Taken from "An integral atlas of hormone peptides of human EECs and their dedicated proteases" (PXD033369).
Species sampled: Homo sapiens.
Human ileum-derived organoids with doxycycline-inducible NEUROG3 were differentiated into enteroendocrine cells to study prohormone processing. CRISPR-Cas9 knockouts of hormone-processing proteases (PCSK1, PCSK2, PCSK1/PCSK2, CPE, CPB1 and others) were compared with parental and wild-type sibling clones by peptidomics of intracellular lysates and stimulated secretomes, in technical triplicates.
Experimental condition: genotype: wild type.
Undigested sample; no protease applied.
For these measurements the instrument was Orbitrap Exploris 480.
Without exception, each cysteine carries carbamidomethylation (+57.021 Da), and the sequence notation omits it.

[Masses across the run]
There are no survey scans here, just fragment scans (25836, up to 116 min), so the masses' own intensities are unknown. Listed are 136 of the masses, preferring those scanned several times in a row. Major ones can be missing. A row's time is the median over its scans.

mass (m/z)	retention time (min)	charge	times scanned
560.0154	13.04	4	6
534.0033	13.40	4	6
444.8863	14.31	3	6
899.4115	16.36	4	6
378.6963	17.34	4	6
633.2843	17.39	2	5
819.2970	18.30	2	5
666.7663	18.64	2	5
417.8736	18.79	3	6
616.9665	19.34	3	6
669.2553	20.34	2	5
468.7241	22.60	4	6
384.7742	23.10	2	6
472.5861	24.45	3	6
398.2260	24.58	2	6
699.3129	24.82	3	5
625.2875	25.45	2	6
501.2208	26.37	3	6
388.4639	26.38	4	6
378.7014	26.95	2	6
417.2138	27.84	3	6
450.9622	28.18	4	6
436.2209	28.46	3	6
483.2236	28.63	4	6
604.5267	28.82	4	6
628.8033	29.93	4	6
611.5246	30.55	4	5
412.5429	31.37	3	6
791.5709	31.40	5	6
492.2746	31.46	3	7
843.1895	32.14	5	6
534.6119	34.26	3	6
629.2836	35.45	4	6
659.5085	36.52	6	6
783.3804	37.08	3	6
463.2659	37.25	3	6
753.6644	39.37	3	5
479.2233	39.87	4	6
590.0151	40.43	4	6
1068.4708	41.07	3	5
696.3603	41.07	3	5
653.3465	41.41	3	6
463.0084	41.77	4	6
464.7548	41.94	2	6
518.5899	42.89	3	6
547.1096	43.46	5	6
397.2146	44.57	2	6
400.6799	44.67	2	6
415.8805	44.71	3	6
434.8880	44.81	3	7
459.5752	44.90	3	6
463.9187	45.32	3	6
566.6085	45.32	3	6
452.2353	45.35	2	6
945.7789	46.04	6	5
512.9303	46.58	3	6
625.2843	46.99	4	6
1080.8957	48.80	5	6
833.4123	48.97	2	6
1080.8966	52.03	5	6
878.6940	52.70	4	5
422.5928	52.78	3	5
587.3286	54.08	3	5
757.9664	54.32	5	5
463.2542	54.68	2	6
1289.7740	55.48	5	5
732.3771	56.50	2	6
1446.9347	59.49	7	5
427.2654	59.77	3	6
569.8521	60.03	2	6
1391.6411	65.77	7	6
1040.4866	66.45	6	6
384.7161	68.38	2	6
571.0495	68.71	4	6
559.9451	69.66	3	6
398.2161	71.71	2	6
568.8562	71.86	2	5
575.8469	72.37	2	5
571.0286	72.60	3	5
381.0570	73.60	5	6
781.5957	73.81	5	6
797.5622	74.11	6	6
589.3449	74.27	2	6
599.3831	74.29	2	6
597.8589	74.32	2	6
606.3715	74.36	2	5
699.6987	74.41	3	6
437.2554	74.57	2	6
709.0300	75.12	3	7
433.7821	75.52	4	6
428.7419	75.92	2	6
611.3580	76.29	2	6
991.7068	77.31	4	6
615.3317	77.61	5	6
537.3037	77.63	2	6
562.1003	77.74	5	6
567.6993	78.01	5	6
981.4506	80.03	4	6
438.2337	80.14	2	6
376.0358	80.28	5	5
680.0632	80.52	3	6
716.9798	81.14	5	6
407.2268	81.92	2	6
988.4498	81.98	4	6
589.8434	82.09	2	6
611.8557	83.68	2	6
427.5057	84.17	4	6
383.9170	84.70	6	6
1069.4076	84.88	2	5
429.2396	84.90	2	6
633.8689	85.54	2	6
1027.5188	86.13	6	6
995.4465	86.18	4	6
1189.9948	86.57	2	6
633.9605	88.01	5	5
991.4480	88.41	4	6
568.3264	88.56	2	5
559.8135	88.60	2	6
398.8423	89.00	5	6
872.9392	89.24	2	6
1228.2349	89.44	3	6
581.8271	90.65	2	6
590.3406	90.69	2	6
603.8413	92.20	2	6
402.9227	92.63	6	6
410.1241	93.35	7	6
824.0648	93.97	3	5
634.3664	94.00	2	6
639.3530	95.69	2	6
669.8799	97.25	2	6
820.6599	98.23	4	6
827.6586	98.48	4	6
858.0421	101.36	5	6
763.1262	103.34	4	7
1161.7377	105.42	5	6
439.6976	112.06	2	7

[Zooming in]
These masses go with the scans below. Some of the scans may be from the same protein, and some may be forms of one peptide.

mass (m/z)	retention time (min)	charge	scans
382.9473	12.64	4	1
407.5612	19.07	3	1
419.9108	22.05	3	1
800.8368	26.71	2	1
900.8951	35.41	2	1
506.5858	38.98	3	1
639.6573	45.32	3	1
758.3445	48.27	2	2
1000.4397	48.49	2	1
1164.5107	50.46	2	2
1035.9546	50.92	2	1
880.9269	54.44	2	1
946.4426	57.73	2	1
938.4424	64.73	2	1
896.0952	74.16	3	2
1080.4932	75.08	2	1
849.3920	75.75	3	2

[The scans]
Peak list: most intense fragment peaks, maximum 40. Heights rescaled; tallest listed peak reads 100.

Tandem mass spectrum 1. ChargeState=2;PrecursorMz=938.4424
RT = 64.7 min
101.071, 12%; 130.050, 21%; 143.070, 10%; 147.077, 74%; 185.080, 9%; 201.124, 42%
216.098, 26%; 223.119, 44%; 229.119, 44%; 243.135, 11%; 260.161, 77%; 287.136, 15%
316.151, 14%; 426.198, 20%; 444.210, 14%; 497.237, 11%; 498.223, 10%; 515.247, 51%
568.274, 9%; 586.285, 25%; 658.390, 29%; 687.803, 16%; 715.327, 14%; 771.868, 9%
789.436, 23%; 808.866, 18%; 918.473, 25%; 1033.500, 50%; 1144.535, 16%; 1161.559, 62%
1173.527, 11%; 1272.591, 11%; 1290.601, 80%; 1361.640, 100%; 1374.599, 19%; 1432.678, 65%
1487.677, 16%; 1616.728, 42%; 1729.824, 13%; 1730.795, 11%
Possible identities:
  DLSQAAEQDEMRLELQ, high
Identified fragments:
101.071, 12% = immonium Q; 130.050, 21% = y1-NH3; 143.070, 10% = n/a; 147.077, 74% = y1; 185.080, 9% = n/a; 201.124, 42% = a2
216.098, 26% = internal-SQ; 223.119, 44% = n/a; 229.119, 44% = b2; 243.135, 11% = y2-NH3; 260.161, 77% = y2; 287.136, 15% = internal-SQA
316.151, 14% = b3; 426.198, 20% = b4-H2O; 444.210, 14% = b4; 497.237, 11% = b5-H2O; 498.223, 10% = b5-NH3; 515.247, 51% = b5
568.274, 9% = b6-H2O; 586.285, 25% = b6; 658.390, 29% = y5; 687.803, 16% = b12²⁺; 715.327, 14% = b7; 771.868, 9% = y13-H2O²⁺
789.436, 23% = y6; 808.866, 18% = b14²⁺; 918.473, 25% = y7; 1033.500, 50% = y8; 1144.535, 16% = y9-NH3; 1161.559, 62% = y9
1173.527, 11% = n/a; 1272.591, 11% = y10-H2O; 1290.601, 80% = y10; 1361.640, 100% = y11; 1374.599, 19% = b12; 1432.678, 65% = y12
1487.677, 16% = b13; 1616.728, 42% = b14; 1729.824, 13% = b15; 1730.795, 11% = n/a

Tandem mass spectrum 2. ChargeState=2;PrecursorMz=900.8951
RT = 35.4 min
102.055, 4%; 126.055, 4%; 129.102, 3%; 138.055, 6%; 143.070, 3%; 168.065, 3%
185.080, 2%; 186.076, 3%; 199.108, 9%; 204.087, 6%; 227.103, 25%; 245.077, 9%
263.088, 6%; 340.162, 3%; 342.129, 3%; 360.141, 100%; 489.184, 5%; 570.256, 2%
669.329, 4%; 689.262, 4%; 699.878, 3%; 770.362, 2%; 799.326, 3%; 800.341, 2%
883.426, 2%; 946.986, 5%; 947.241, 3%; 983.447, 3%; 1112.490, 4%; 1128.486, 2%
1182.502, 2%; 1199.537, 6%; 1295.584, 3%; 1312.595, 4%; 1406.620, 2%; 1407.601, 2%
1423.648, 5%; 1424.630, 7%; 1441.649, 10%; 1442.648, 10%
Possible identities:
  LSEPNQTENDALEPED, fairly high
Identified fragments:
102.055, 4% = immonium E; 126.055, 4% = n/a; 129.102, 3% = n/a; 138.055, 6% = n/a; 143.070, 3% = n/a; 168.065, 3% = n/a
185.080, 2% = n/a; 186.076, 3% = n/a; 199.108, 9% = internal-EP-CO; 204.087, 6% = n/a; 227.103, 25% = internal-EP; 245.077, 9% = y2-H2O
263.088, 6% = y2; 340.162, 3% = internal-PNQ; 342.129, 3% = y3-H2O; 360.141, 100% = y3; 489.184, 5% = y4; 570.256, 2% = internal-PNQTE
669.329, 4% = b6; 689.262, 4% = n/a; 699.878, 3% = n/a; 770.362, 2% = b7; 799.326, 3% = n/a; 800.341, 2% = n/a
883.426, 2% = n/a; 946.986, 5% = n/a; 947.241, 3% = n/a; 983.447, 3% = n/a; 1112.490, 4% = n/a; 1128.486, 2% = b10
1182.502, 2% = b11-NH3; 1199.537, 6% = b11; 1295.584, 3% = b12-NH3; 1312.595, 4% = b12; 1406.620, 2% = n/a; 1407.601, 2% = n/a
1423.648, 5% = b13-H2O; 1424.630, 7% = b13-NH3; 1441.649, 10% = b13; 1442.648, 10% = b13 isotope

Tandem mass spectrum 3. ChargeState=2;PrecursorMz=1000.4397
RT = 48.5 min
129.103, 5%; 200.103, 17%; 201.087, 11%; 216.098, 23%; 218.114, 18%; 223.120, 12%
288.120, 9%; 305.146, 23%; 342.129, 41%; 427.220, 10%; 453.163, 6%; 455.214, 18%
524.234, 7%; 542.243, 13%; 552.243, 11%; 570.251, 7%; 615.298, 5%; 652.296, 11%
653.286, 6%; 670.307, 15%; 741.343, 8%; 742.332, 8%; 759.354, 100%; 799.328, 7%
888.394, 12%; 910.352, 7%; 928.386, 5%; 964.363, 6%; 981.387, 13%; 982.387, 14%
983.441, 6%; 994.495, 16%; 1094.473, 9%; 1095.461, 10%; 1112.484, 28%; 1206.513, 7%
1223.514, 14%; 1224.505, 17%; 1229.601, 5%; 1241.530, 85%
Possible identities:
  EPNQTENDALEPEDLSQA, fairly high
Identified fragments:
129.103, 5% = n/a; 200.103, 17% = y2-H2O; 201.087, 11% = y2-NH3; 216.098, 23% = internal-SQ; 218.114, 18% = y2; 223.120, 12% = n/a
288.120, 9% = y3-NH3; 305.146, 23% = y3; 342.129, 41% = internal-PED; 427.220, 10% = n/a; 453.163, 6% = n/a; 455.214, 18% = internal-PEDL
524.234, 7% = n/a; 542.243, 13% = internal-PEDLS; 552.243, 11% = b5-H2O; 570.251, 7% = b5; 615.298, 5% = n/a; 652.296, 11% = n/a
653.286, 6% = n/a; 670.307, 15% = internal-PEDLSQ; 741.343, 8% = y7-H2O; 742.332, 8% = y7-NH3; 759.354, 100% = y7; 799.328, 7% = n/a
888.394, 12% = y8; 910.352, 7% = b8-H2O; 928.386, 5% = n/a; 964.363, 6% = n/a; 981.387, 13% = b9-H2O; 982.387, 14% = b9-NH3
983.441, 6% = n/a; 994.495, 16% = n/a; 1094.473, 9% = b10-H2O; 1095.461, 10% = b10-NH3; 1112.484, 28% = b10; 1206.513, 7% = n/a
1223.514, 14% = b11-H2O; 1224.505, 17% = b11-NH3; 1229.601, 5% = n/a; 1241.530, 85% = b11

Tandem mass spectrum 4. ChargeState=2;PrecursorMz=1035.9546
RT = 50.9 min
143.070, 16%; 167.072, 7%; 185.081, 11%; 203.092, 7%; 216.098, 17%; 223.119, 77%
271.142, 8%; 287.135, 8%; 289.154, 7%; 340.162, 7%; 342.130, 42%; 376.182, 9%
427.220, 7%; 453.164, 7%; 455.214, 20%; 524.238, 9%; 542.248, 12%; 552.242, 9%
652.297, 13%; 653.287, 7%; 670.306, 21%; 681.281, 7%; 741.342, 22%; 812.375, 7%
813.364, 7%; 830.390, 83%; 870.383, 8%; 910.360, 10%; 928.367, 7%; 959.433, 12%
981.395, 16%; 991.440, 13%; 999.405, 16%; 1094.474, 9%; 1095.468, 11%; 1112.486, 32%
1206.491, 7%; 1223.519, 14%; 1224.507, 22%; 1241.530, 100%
Against scan 3, this peptide measures about 71.03 Da heavier. Shared peaks include that scan's b10 and b11. Moved by the same mass: that scan's y3 to 376.182 (y4 here), y7 to 830.390 (y8 here), y8 to 959.433 (y9 here).
Possible identities:
  EPNQTENDALEPEDLSQAA, fairly high
Identified fragments:
143.070, 16% = n/a; 167.072, 7% = n/a; 185.081, 11% = n/a; 203.092, 7% = n/a; 216.098, 17% = internal-SQ; 223.119, 77% = n/a
271.142, 8% = y3-H2O; 287.135, 8% = internal-SQA; 289.154, 7% = y3; 340.162, 7% = internal-PNQ; 342.130, 42% = internal-PED; 376.182, 9% = y4
427.220, 7% = n/a; 453.164, 7% = n/a; 455.214, 20% = internal-PEDL; 524.238, 9% = n/a; 542.248, 12% = internal-PEDLS; 552.242, 9% = b5-H2O
652.297, 13% = n/a; 653.287, 7% = n/a; 670.306, 21% = internal-PEDLSQ; 681.281, 7% = b6-H2O; 741.342, 22% = n/a; 812.375, 7% = y8-H2O
813.364, 7% = y8-NH3; 830.390, 83% = y8; 870.383, 8% = n/a; 910.360, 10% = b8-H2O; 928.367, 7% = b8; 959.433, 12% = y9
981.395, 16% = b9-H2O; 991.440, 13% = n/a; 999.405, 16% = b9; 1094.474, 9% = b10-H2O; 1095.468, 11% = b10-NH3; 1112.486, 32% = b10
1206.491, 7% = n/a; 1223.519, 14% = b11-H2O; 1224.507, 22% = b11-NH3; 1241.530, 100% = b11

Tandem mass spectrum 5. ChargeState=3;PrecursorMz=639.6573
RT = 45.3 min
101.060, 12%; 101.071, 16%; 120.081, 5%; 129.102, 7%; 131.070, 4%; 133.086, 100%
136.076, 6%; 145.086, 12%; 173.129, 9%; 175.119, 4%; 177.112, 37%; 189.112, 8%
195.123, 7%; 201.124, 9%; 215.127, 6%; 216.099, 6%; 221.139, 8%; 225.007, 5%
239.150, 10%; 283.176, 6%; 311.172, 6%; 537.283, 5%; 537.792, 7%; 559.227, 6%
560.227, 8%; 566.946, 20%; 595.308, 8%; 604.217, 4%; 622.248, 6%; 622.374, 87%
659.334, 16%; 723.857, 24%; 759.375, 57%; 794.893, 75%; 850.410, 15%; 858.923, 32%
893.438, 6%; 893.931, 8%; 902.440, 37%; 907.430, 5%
Possible identities:
  LSQAAEQDEMRLELQR, high
Identified fragments:
101.060, 12% = n/a; 101.071, 16% = immonium Q; 120.081, 5% = n/a; 129.102, 7% = n/a; 131.070, 4% = n/a; 133.086, 100% = n/a
136.076, 6% = n/a; 145.086, 12% = n/a; 173.129, 9% = a2; 175.119, 4% = y1; 177.112, 37% = n/a; 189.112, 8% = n/a
195.123, 7% = n/a; 201.124, 9% = b2; 215.127, 6% = n/a; 216.099, 6% = internal-SQ; 221.139, 8% = n/a; 225.007, 5% = n/a
239.150, 10% = n/a; 283.176, 6% = n/a; 311.172, 6% = b3-H2O; 537.283, 5% = n/a; 537.792, 7% = y8²⁺; 559.227, 6% = n/a
560.227, 8% = n/a; 566.946, 20% = n/a; 595.308, 8% = y9²⁺; 604.217, 4% = n/a; 622.248, 6% = n/a; 622.374, 87% = n/a
659.334, 16% = y10²⁺; 723.857, 24% = y11²⁺; 759.375, 57% = y12²⁺; 794.893, 75% = y13²⁺; 850.410, 15% = y14-NH3²⁺; 858.923, 32% = y14²⁺
893.438, 6% = y15-H2O²⁺; 893.931, 8% = y15-NH3²⁺; 902.440, 37% = y15²⁺; 907.430, 5% = n/a

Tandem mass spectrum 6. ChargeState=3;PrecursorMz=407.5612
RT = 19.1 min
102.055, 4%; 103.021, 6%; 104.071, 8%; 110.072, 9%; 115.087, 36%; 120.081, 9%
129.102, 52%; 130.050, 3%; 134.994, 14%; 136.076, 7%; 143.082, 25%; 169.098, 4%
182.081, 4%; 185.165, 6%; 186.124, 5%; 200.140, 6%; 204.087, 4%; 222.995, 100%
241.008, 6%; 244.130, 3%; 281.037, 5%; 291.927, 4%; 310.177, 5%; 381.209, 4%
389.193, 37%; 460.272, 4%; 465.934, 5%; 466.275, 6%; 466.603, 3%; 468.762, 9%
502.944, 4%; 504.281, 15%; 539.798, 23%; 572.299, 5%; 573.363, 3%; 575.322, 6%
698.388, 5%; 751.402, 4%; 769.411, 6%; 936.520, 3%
Possible identities:
  AAAAGKQELAKY, high
Identified fragments:
102.055, 4% = immonium E; 103.021, 6% = n/a; 104.071, 8% = n/a; 110.072, 9% = n/a; 115.087, 36% = a2; 120.081, 9% = n/a
129.102, 52% = n/a; 130.050, 3% = n/a; 134.994, 14% = n/a; 136.076, 7% = immonium Y; 143.082, 25% = b2; 169.098, 4% = n/a
182.081, 4% = y1; 185.165, 6% = n/a; 186.124, 5% = a3; 200.140, 6% = n/a; 204.087, 4% = n/a; 222.995, 100% = n/a
241.008, 6% = n/a; 244.130, 3% = n/a; 281.037, 5% = n/a; 291.927, 4% = n/a; 310.177, 5% = y2; 381.209, 4% = y3
389.193, 37% = n/a; 460.272, 4% = n/a; 465.934, 5% = n/a; 466.275, 6% = n/a; 466.603, 3% = n/a; 468.762, 9% = y8²⁺
502.944, 4% = n/a; 504.281, 15% = y9²⁺; 539.798, 23% = y10²⁺; 572.299, 5% = n/a; 573.363, 3% = n/a; 575.322, 6% = y11²⁺
698.388, 5% = n/a; 751.402, 4% = y6; 769.411, 6% = n/a; 936.520, 3% = y8

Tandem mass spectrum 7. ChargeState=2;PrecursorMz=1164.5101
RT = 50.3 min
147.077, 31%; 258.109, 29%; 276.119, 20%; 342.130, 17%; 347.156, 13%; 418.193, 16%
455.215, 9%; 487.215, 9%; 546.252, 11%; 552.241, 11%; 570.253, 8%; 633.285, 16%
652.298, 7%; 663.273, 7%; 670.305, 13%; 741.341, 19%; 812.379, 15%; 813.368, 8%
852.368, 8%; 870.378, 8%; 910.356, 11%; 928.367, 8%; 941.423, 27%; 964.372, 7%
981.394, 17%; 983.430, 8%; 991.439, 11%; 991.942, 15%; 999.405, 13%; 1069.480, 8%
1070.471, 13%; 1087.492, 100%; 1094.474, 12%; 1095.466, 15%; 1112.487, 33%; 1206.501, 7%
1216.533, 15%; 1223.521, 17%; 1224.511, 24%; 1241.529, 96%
Compared with scan 4, the neutral mass is about 257.11 Da heavier. Recurring here: that scan's b8, b9, b10 and b11. Shifted by that mass: that scan's y3 to 546.252 (y5 here), y4 to 633.285 (y6 here), y8 to 1087.492 (y10 here), y9 to 1216.533 (y11 here).
Possible identities:
  EPNQTENDALEPEDLSQAAEQ, high
Identified fragments:
147.077, 31% = y1; 258.109, 29% = y2-H2O; 276.119, 20% = y2; 342.130, 17% = internal-PED; 347.156, 13% = y3; 418.193, 16% = y4
455.215, 9% = internal-PEDL; 487.215, 9% = n/a; 546.252, 11% = y5; 552.241, 11% = b5-H2O; 570.253, 8% = b5; 633.285, 16% = y6
652.298, 7% = n/a; 663.273, 7% = n/a; 670.305, 13% = internal-PEDLSQ; 741.341, 19% = n/a; 812.379, 15% = n/a; 813.368, 8% = n/a
852.368, 8% = n/a; 870.378, 8% = n/a; 910.356, 11% = b8-H2O; 928.367, 8% = b8; 941.423, 27% = n/a; 964.372, 7% = n/a
981.394, 17% = b9-H2O; 983.430, 8% = n/a; 991.439, 11% = n/a; 991.942, 15% = n/a; 999.405, 13% = b9; 1069.480, 8% = y10-H2O
1070.471, 13% = y10-NH3; 1087.492, 100% = y10; 1094.474, 12% = b10-H2O; 1095.466, 15% = b10-NH3; 1112.487, 33% = b10; 1206.501, 7% = n/a
1216.533, 15% = y11; 1223.521, 17% = b11-H2O; 1224.511, 24% = b11-NH3; 1241.529, 96% = b11

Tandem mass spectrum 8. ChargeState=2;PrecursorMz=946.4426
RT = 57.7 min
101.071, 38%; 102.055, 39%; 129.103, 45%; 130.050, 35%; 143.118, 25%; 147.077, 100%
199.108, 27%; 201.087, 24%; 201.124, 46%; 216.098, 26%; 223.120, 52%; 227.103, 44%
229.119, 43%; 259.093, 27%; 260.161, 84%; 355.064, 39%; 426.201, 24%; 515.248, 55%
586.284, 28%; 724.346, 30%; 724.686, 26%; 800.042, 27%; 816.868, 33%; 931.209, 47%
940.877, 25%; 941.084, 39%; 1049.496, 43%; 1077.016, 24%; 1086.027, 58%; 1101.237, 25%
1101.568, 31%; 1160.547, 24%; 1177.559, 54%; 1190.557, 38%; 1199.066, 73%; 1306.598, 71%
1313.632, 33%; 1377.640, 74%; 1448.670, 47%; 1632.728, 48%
Relative to scan 1, the neutral mass is about 16.00 Da heavier. Recurring here: scan 1's b2, b5, b6, y1 and y2. Moved by the same mass, divided by the ion's charge: scan 1's b14 to 1632.728, b14²⁺ to 816.868, y8 to 1049.496, y9 to 1177.559, y10 to 1306.598.
Possible identities:
  DLSQAAEQDEM(+15.99)RLELQ, high
Identified fragments:
101.071, 38% = immonium Q; 102.055, 39% = immonium E; 129.103, 45% = n/a; 130.050, 35% = y1-NH3; 143.118, 25% = n/a; 147.077, 100% = y1
199.108, 27% = n/a; 201.087, 24% = internal-AE; 201.124, 46% = a2; 216.098, 26% = internal-SQ; 223.120, 52% = n/a; 227.103, 44% = n/a
229.119, 43% = b2; 259.093, 27% = n/a; 260.161, 84% = y2; 355.064, 39% = n/a; 426.201, 24% = b4-H2O; 515.248, 55% = b5
586.284, 28% = b6; 724.346, 30% = n/a; 724.686, 26% = n/a; 800.042, 27% = n/a; 816.868, 33% = b14²⁺; 931.209, 47% = n/a
940.877, 25% = n/a; 941.084, 39% = n/a; 1049.496, 43% = y8; 1077.016, 24% = n/a; 1086.027, 58% = n/a; 1101.237, 25% = n/a
1101.568, 31% = n/a; 1160.547, 24% = n/a; 1177.559, 54% = y9; 1190.557, 38% = n/a; 1199.066, 73% = n/a; 1306.598, 71% = y10
1313.632, 33% = y11-CH4SO; 1377.640, 74% = y11; 1448.670, 47% = y12; 1632.728, 48% = b14

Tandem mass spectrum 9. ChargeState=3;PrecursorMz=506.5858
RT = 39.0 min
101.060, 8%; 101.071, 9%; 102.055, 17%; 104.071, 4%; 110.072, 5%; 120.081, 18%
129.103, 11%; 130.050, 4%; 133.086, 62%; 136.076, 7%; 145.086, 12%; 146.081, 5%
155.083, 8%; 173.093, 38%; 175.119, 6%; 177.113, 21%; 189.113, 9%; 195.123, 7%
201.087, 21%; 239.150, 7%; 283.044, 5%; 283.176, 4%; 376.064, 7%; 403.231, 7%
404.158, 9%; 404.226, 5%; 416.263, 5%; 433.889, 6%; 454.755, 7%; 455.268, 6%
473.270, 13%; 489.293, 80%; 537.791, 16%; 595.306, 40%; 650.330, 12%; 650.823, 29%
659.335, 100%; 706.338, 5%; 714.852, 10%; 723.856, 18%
Compared with scan 5, this peptide measures about 399.21 Da lighter. Recurring here: that scan's y1, y8²⁺, y9²⁺, y10²⁺ and y11²⁺.
Possible identities:
  AEQDEMRLELQR, high
Identified fragments:
101.060, 8% = n/a; 101.071, 9% = immonium Q; 102.055, 17% = immonium E; 104.071, 4% = n/a; 110.072, 5% = n/a; 120.081, 18% = n/a
129.103, 11% = n/a; 130.050, 4% = n/a; 133.086, 62% = n/a; 136.076, 7% = n/a; 145.086, 12% = n/a; 146.081, 5% = n/a
155.083, 8% = n/a; 173.093, 38% = a2; 175.119, 6% = y1; 177.113, 21% = n/a; 189.113, 9% = n/a; 195.123, 7% = n/a
201.087, 21% = b2; 239.150, 7% = n/a; 283.044, 5% = n/a; 283.176, 4% = n/a; 376.064, 7% = n/a; 403.231, 7% = n/a
404.158, 9% = n/a; 404.226, 5% = n/a; 416.263, 5% = y3; 433.889, 6% = n/a; 454.755, 7% = n/a; 455.268, 6% = n/a
473.270, 13% = y7²⁺; 489.293, 80% = n/a; 537.791, 16% = y8²⁺; 595.306, 40% = y9²⁺; 650.330, 12% = y10-H2O²⁺; 650.823, 29% = y10-NH3²⁺
659.335, 100% = y10²⁺; 706.338, 5% = n/a; 714.852, 10% = y11-H2O²⁺; 723.856, 18% = y11²⁺

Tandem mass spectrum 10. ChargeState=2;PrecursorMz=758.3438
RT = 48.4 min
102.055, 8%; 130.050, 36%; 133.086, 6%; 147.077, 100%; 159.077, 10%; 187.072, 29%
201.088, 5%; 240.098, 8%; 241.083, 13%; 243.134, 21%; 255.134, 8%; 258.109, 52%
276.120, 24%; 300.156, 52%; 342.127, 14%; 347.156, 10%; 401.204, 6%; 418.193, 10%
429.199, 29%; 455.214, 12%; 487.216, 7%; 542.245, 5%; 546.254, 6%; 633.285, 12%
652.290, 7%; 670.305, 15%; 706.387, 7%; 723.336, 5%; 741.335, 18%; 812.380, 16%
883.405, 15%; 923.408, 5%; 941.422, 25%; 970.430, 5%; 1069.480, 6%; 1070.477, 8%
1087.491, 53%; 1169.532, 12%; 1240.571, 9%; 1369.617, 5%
Against scan 7, the neutral mass is about 812.33 Da lighter. The peaks in common include scan 7's y1, y2, y3, y4, y5, y6 and y10. Shifted by that mass: scan 7's b9 to 187.072 (b2 here), b10 to 300.156 (b3 here), b11 to 429.199 (b4 here).
Possible identities:
  DALEPEDLSQAAEQ, high
Identified fragments:
102.055, 8% = immonium E; 130.050, 36% = y1-NH3; 133.086, 6% = n/a; 147.077, 100% = y1; 159.077, 10% = a2; 187.072, 29% = b2
201.088, 5% = internal-AE; 240.098, 8% = n/a; 241.083, 13% = n/a; 243.134, 21% = internal-LE; 255.134, 8% = n/a; 258.109, 52% = y2-H2O
276.120, 24% = y2; 300.156, 52% = b3; 342.127, 14% = n/a; 347.156, 10% = y3; 401.204, 6% = a4; 418.193, 10% = y4
429.199, 29% = b4; 455.214, 12% = internal-PEDL; 487.216, 7% = n/a; 542.245, 5% = internal-PEDLS; 546.254, 6% = y5; 633.285, 12% = y6
652.290, 7% = n/a; 670.305, 15% = internal-PEDLSQ; 706.387, 7% = n/a; 723.336, 5% = n/a; 741.335, 18% = n/a; 812.380, 16% = n/a
883.405, 15% = b8; 923.408, 5% = n/a; 941.422, 25% = n/a; 970.430, 5% = b9; 1069.480, 6% = y10-H2O; 1070.477, 8% = y10-H2O isotope
1087.491, 53% = y10; 1169.532, 12% = b11; 1240.571, 9% = b12; 1369.617, 5% = b13

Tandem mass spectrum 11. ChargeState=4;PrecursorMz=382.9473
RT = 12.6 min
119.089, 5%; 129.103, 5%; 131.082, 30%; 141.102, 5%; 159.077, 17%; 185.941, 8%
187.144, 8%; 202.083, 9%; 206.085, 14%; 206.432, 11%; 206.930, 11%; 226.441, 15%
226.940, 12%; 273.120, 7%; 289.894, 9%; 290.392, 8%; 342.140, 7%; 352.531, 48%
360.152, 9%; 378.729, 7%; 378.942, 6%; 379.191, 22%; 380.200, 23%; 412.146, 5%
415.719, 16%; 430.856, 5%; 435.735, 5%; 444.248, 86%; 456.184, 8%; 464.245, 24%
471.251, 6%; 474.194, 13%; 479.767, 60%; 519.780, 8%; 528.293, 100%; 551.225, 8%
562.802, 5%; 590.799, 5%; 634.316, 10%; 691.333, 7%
Possible identities:
  SANSNPAMAPRERK, high
Identified fragments:
119.089, 5% = n/a; 129.103, 5% = y1-H2O; 131.082, 30% = a2; 141.102, 5% = n/a; 159.077, 17% = b2; 185.941, 8% = n/a
187.144, 8% = n/a; 202.083, 9% = internal-NS; 206.085, 14% = n/a; 206.432, 11% = n/a; 206.930, 11% = n/a; 226.441, 15% = n/a
226.940, 12% = n/a; 273.120, 7% = b3; 289.894, 9% = n/a; 290.392, 8% = n/a; 342.140, 7% = b4-H2O; 352.531, 48% = y9³⁺
360.152, 9% = b4; 378.729, 7% = y6²⁺; 378.942, 6% = n/a; 379.191, 22% = n/a; 380.200, 23% = n/a; 412.146, 5% = n/a
415.719, 16% = n/a; 430.856, 5% = n/a; 435.735, 5% = y7-NH3²⁺; 444.248, 86% = y7²⁺; 456.184, 8% = b5-H2O; 464.245, 24% = n/a
471.251, 6% = y8-NH3²⁺; 474.194, 13% = b5; 479.767, 60% = y8²⁺; 519.780, 8% = y9-NH3²⁺; 528.293, 100% = y9²⁺; 551.225, 8% = n/a
562.802, 5% = n/a; 590.799, 5% = n/a; 634.316, 10% = n/a; 691.333, 7% = n/a

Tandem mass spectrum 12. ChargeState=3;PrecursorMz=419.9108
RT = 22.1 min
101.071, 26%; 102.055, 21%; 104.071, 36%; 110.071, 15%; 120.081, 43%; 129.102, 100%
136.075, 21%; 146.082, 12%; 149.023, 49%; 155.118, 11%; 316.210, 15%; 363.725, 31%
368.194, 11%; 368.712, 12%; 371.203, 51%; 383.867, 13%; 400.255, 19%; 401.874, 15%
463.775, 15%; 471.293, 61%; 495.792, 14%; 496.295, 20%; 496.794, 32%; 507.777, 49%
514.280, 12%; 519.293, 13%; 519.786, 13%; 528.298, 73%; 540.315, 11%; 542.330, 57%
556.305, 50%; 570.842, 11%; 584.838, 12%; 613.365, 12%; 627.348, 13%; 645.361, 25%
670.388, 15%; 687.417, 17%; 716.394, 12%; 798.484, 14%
Possible identities:
  KSLAAAAGKQELA, high
Identified fragments:
101.071, 26% = immonium Q; 102.055, 21% = immonium E; 104.071, 36% = n/a; 110.071, 15% = n/a; 120.081, 43% = n/a; 129.102, 100% = n/a
136.075, 21% = n/a; 146.082, 12% = n/a; 149.023, 49% = n/a; 155.118, 11% = n/a; 316.210, 15% = n/a; 363.725, 31% = n/a
368.194, 11% = n/a; 368.712, 12% = n/a; 371.203, 51% = n/a; 383.867, 13% = n/a; 400.255, 19% = b4; 401.874, 15% = n/a
463.775, 15% = b10²⁺; 471.293, 61% = b5; 495.792, 14% = n/a; 496.295, 20% = n/a; 496.794, 32% = n/a; 507.777, 49% = n/a
514.280, 12% = n/a; 519.293, 13% = b11-H2O²⁺; 519.786, 13% = b11-NH3²⁺; 528.298, 73% = b11²⁺; 540.315, 11% = n/a; 542.330, 57% = b6
556.305, 50% = y12-H2O²⁺; 570.842, 11% = n/a; 584.838, 12% = b12²⁺; 613.365, 12% = b7; 627.348, 13% = y6-H2O; 645.361, 25% = y6
670.388, 15% = b8; 687.417, 17% = n/a; 716.394, 12% = y7; 798.484, 14% = b9

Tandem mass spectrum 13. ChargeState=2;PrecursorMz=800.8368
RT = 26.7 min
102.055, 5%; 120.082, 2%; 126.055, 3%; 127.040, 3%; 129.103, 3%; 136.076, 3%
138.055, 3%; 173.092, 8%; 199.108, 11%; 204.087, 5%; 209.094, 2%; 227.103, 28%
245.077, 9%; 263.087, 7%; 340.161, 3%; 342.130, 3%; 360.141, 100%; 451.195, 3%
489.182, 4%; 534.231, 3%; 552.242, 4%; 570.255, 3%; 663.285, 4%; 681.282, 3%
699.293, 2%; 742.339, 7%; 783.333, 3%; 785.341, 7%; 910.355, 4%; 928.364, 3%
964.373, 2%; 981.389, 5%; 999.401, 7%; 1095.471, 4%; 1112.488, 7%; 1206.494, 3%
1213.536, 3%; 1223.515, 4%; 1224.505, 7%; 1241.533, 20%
Compared with scan 2, the neutral mass is about 200.12 Da lighter. The peaks in common include that scan's y2, y3 and y4. Shifted by that mass: that scan's b7 to 570.255 (b5 here), b10 to 928.364 (b8 here), b11 to 999.401 (b9 here), b12 to 1112.488 (b10 here), b13 to 1241.533 (b11 here).
Possible identities:
  EPNQTENDALEPED, high
Identified fragments:
102.055, 5% = a1; 120.082, 2% = n/a; 126.055, 3% = n/a; 127.040, 3% = n/a; 129.103, 3% = n/a; 136.076, 3% = n/a
138.055, 3% = n/a; 173.092, 8% = n/a; 199.108, 11% = a2; 204.087, 5% = n/a; 209.094, 2% = b2-H2O; 227.103, 28% = b2
245.077, 9% = y2-H2O; 263.087, 7% = y2; 340.161, 3% = internal-PNQ; 342.130, 3% = y3-H2O; 360.141, 100% = y3; 451.195, 3% = b4-H2O
489.182, 4% = y4; 534.231, 3% = n/a; 552.242, 4% = b5-H2O; 570.255, 3% = b5; 663.285, 4% = n/a; 681.282, 3% = b6-H2O
699.293, 2% = b6; 742.339, 7% = n/a; 783.333, 3% = n/a; 785.341, 7% = n/a; 910.355, 4% = b8-H2O; 928.364, 3% = b8
964.373, 2% = n/a; 981.389, 5% = b9-H2O; 999.401, 7% = b9; 1095.471, 4% = n/a; 1112.488, 7% = b10; 1206.494, 3% = n/a
1213.536, 3% = a11; 1223.515, 4% = b11-H2O; 1224.505, 7% = b11-NH3; 1241.533, 20% = b11

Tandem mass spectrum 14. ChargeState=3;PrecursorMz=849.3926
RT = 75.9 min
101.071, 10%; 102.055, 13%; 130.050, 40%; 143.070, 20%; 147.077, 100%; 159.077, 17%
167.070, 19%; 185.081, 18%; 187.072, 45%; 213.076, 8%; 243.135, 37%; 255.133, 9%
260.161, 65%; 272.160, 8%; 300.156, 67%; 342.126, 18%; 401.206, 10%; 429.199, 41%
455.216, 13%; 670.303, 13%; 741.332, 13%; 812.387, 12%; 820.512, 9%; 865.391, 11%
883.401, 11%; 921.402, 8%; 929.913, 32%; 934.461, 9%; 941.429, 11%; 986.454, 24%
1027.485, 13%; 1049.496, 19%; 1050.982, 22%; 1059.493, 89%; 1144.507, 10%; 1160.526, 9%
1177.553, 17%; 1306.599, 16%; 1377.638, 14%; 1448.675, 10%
Relative to scan 8, this peptide measures about 654.29 Da heavier. Recurring here: scan 8's y1, y2, y8, y9, y10, y11 and y12. Shifted by that mass: scan 8's b2 to 883.401 (b8 here).
Possible identities:
  DALEPEDLSQAAEQDEM(+15.99)RLELQ, high
Identified fragments:
101.071, 10% = immonium Q; 102.055, 13% = immonium E; 130.050, 40% = y1-NH3; 143.070, 20% = n/a; 147.077, 100% = y1; 159.077, 17% = a2
167.070, 19% = n/a; 185.081, 18% = n/a; 187.072, 45% = b2; 213.076, 8% = n/a; 243.135, 37% = y2-NH3; 255.133, 9% = n/a
260.161, 65% = y2; 272.160, 8% = a3; 300.156, 67% = b3; 342.126, 18% = n/a; 401.206, 10% = a4; 429.199, 41% = b4
455.216, 13% = internal-PEDL; 670.303, 13% = internal-PEDLSQ; 741.332, 13% = n/a; 812.387, 12% = n/a; 820.512, 9% = n/a; 865.391, 11% = b8-H2O
883.401, 11% = b8; 921.402, 8% = n/a; 929.913, 32% = n/a; 934.461, 9% = y7; 941.429, 11% = n/a; 986.454, 24% = n/a
1027.485, 13% = y18-CH4SO²⁺; 1049.496, 19% = y8; 1050.982, 22% = y18-NH3²⁺; 1059.493, 89% = y18²⁺; 1144.507, 10% = n/a; 1160.526, 9% = y9-NH3
1177.553, 17% = y9; 1306.599, 16% = y10; 1377.638, 14% = y11; 1448.675, 10% = y12

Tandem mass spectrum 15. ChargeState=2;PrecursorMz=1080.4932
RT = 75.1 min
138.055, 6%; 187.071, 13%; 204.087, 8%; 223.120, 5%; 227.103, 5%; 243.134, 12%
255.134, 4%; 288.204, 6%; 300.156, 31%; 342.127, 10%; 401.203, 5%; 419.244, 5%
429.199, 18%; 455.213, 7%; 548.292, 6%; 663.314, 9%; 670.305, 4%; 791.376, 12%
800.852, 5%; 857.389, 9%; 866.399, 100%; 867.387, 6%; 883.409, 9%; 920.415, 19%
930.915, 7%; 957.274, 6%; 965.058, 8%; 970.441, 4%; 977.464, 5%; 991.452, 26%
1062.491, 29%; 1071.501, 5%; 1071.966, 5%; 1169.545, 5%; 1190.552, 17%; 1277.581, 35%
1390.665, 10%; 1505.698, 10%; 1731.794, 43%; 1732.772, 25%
Relative to scan 10, the neutral mass is about 644.30 Da heavier. Recurring here: scan 10's b2, b3, b4, b8, b9 and b11. Shifted by that mass: that scan's y1 to 791.376 (y6 here), y2 to 920.415 (y7 here), y3 to 991.452 (y8 here), y4 to 1062.491 (y9 here), y5 to 1190.552 (y10 here).
Possible identities:
  DALEPEDLSQAAEQDEMRL, high
Identified fragments:
138.055, 6% = n/a; 187.071, 13% = b2; 204.087, 8% = n/a; 223.120, 5% = n/a; 227.103, 5% = internal-EP; 243.134, 12% = internal-LE
255.134, 4% = n/a; 288.204, 6% = y2; 300.156, 31% = b3; 342.127, 10% = n/a; 401.203, 5% = a4; 419.244, 5% = y3
429.199, 18% = b4; 455.213, 7% = internal-PEDL; 548.292, 6% = y4; 663.314, 9% = y5; 670.305, 4% = internal-PEDLSQ; 791.376, 12% = y6
800.852, 5% = n/a; 857.389, 9% = y15-H2O²⁺; 866.399, 100% = y15²⁺; 867.387, 6% = n/a; 883.409, 9% = b8; 920.415, 19% = y7
930.915, 7% = y16²⁺; 957.274, 6% = n/a; 965.058, 8% = n/a; 970.441, 4% = b9; 977.464, 5% = n/a; 991.452, 26% = y8
1062.491, 29% = y9; 1071.501, 5% = precursor-H2O²⁺; 1071.966, 5% = n/a; 1169.545, 5% = b11; 1190.552, 17% = y10; 1277.581, 35% = y11
1390.665, 10% = y12; 1505.698, 10% = y13; 1731.794, 43% = y15; 1732.772, 25% = n/a

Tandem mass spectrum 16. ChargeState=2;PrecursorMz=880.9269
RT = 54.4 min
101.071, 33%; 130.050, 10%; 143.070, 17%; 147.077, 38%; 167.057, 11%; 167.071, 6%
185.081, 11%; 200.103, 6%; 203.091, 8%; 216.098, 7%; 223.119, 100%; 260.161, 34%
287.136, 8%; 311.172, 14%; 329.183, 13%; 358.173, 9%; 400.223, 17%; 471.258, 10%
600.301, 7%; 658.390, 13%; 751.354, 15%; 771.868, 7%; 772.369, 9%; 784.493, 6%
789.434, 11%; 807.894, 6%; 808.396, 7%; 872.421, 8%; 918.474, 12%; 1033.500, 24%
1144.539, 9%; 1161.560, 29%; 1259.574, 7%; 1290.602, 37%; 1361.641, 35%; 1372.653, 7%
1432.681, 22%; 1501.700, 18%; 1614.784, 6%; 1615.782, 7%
Compared with scan 1, this peptide measures about 115.03 Da lighter. The peaks in common include that scan's y5, y6, y7, y8, y9, y10, y11 and y12. Shifted by that mass: scan 1's b4 to 329.183 (b3 here), b5 to 400.223 (b4 here), b6 to 471.258 (b5 here), b7 to 600.301 (b6 here), b12 to 1259.574 (b11 here).
Possible identities:
  LSQAAEQDEMRLELQ, high
Identified fragments:
101.071, 33% = immonium Q; 130.050, 10% = y1-NH3; 143.070, 17% = n/a; 147.077, 38% = y1; 167.057, 11% = n/a; 167.071, 6% = n/a
185.081, 11% = n/a; 200.103, 6% = internal-QA; 203.091, 8% = n/a; 216.098, 7% = internal-SQ; 223.119, 100% = n/a; 260.161, 34% = y2
287.136, 8% = internal-SQA; 311.172, 14% = b3-H2O; 329.183, 13% = b3; 358.173, 9% = internal-SQAA; 400.223, 17% = b4; 471.258, 10% = b5
600.301, 7% = b6; 658.390, 13% = y5; 751.354, 15% = b13²⁺; 771.868, 7% = y13-H2O²⁺; 772.369, 9% = y13-H2O²⁺ isotope; 784.493, 6% = n/a
789.434, 11% = y6; 807.894, 6% = b14²⁺; 808.396, 7% = b14²⁺ isotope; 872.421, 8% = precursor-NH3²⁺; 918.474, 12% = y7; 1033.500, 24% = y8
1144.539, 9% = y9-NH3; 1161.560, 29% = y9; 1259.574, 7% = b11; 1290.602, 37% = y10; 1361.641, 35% = y11; 1372.653, 7% = b12
1432.681, 22% = y12; 1501.700, 18% = b13; 1614.784, 6% = b14; 1615.782, 7% = b14 isotope

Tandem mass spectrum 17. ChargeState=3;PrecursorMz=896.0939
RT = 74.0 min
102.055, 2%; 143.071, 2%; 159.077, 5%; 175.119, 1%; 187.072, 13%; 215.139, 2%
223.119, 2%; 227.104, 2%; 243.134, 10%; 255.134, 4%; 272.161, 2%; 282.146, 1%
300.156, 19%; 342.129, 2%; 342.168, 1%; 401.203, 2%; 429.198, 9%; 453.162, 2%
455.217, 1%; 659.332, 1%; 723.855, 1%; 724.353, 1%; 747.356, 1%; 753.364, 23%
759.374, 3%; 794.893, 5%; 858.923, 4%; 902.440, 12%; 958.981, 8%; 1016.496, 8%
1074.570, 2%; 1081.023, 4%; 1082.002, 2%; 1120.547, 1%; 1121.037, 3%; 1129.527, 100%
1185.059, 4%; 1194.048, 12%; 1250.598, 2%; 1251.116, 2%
Against scan 15, this peptide measures about 526.29 Da heavier. Shared peaks include scan 15's b2, b3 and b4. Shifted by that mass, divided by the ion's charge: that scan's y4 to 1074.570 (y8 here), y15²⁺ to 1129.527 (y19²⁺ here), y16²⁺ to 1194.048 (y20²⁺ here).
Possible identities:
  DALEPEDLSQAAEQDEMRLELQR, high
Identified fragments:
102.055, 2% = immonium E; 143.071, 2% = n/a; 159.077, 5% = a2; 175.119, 1% = y1; 187.072, 13% = b2; 215.139, 2% = internal-LE-CO
223.119, 2% = n/a; 227.104, 2% = internal-EP; 243.134, 10% = internal-LE; 255.134, 4% = n/a; 272.161, 2% = a3; 282.146, 1% = b3-H2O
300.156, 19% = b3; 342.129, 2% = internal-PED; 342.168, 1% = n/a; 401.203, 2% = a4; 429.198, 9% = b4; 453.162, 2% = n/a
455.217, 1% = internal-PEDL; 659.332, 1% = y10²⁺; 723.855, 1% = y11²⁺; 724.353, 1% = y11²⁺ isotope; 747.356, 1% = n/a; 753.364, 23% = n/a
759.374, 3% = y12²⁺; 794.893, 5% = y13²⁺; 858.923, 4% = y14²⁺; 902.440, 12% = y15²⁺; 958.981, 8% = y16²⁺; 1016.496, 8% = y17²⁺
1074.570, 2% = y8; 1081.023, 4% = y18²⁺; 1082.002, 2% = n/a; 1120.547, 1% = y19-H2O²⁺; 1121.037, 3% = y19-NH3²⁺; 1129.527, 100% = y19²⁺
1185.059, 4% = y20-H2O²⁺; 1194.048, 12% = y20²⁺; 1250.598, 2% = y21²⁺; 1251.116, 2% = n/a

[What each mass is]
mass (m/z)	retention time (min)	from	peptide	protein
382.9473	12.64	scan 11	SANSNPAMAPRERK	SST
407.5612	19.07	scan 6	AAAAGKQELAKY	SST
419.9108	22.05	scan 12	KSLAAAAGKQELA	SST
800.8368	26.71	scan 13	EPNQTENDALEPED	SST
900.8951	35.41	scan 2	LSEPNQTENDALEPED	SST
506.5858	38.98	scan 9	AEQDEMRLELQR	SST
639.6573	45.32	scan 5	LSQAAEQDEMRLELQR	SST
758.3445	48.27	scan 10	DALEPEDLSQAAEQ	SST
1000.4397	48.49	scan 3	EPNQTENDALEPEDLSQA	SST
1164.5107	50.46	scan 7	EPNQTENDALEPEDLSQAAEQ	SST
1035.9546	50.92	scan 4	EPNQTENDALEPEDLSQAA	SST
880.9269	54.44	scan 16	LSQAAEQDEMRLELQ	SST
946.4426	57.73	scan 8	DLSQAAEQDEM(+15.99)RLELQ	SST
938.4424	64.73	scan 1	DLSQAAEQDEMRLELQ	SST
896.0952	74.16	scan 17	DALEPEDLSQAAEQDEMRLELQR	SST
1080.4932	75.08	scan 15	DALEPEDLSQAAEQDEMRL	SST
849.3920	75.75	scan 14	DALEPEDLSQAAEQDEM(+15.99)RLELQ	SST

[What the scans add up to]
- Scans 1, 2, 3, 4, 5, 6, 7, 8, 9, 10, 11, 12, 13, 14, 15, 16 and 17: 16 peptides of Somatostatin (SST, P61278). These scans cover residues 37-51 and 57-102 of its 116 residues.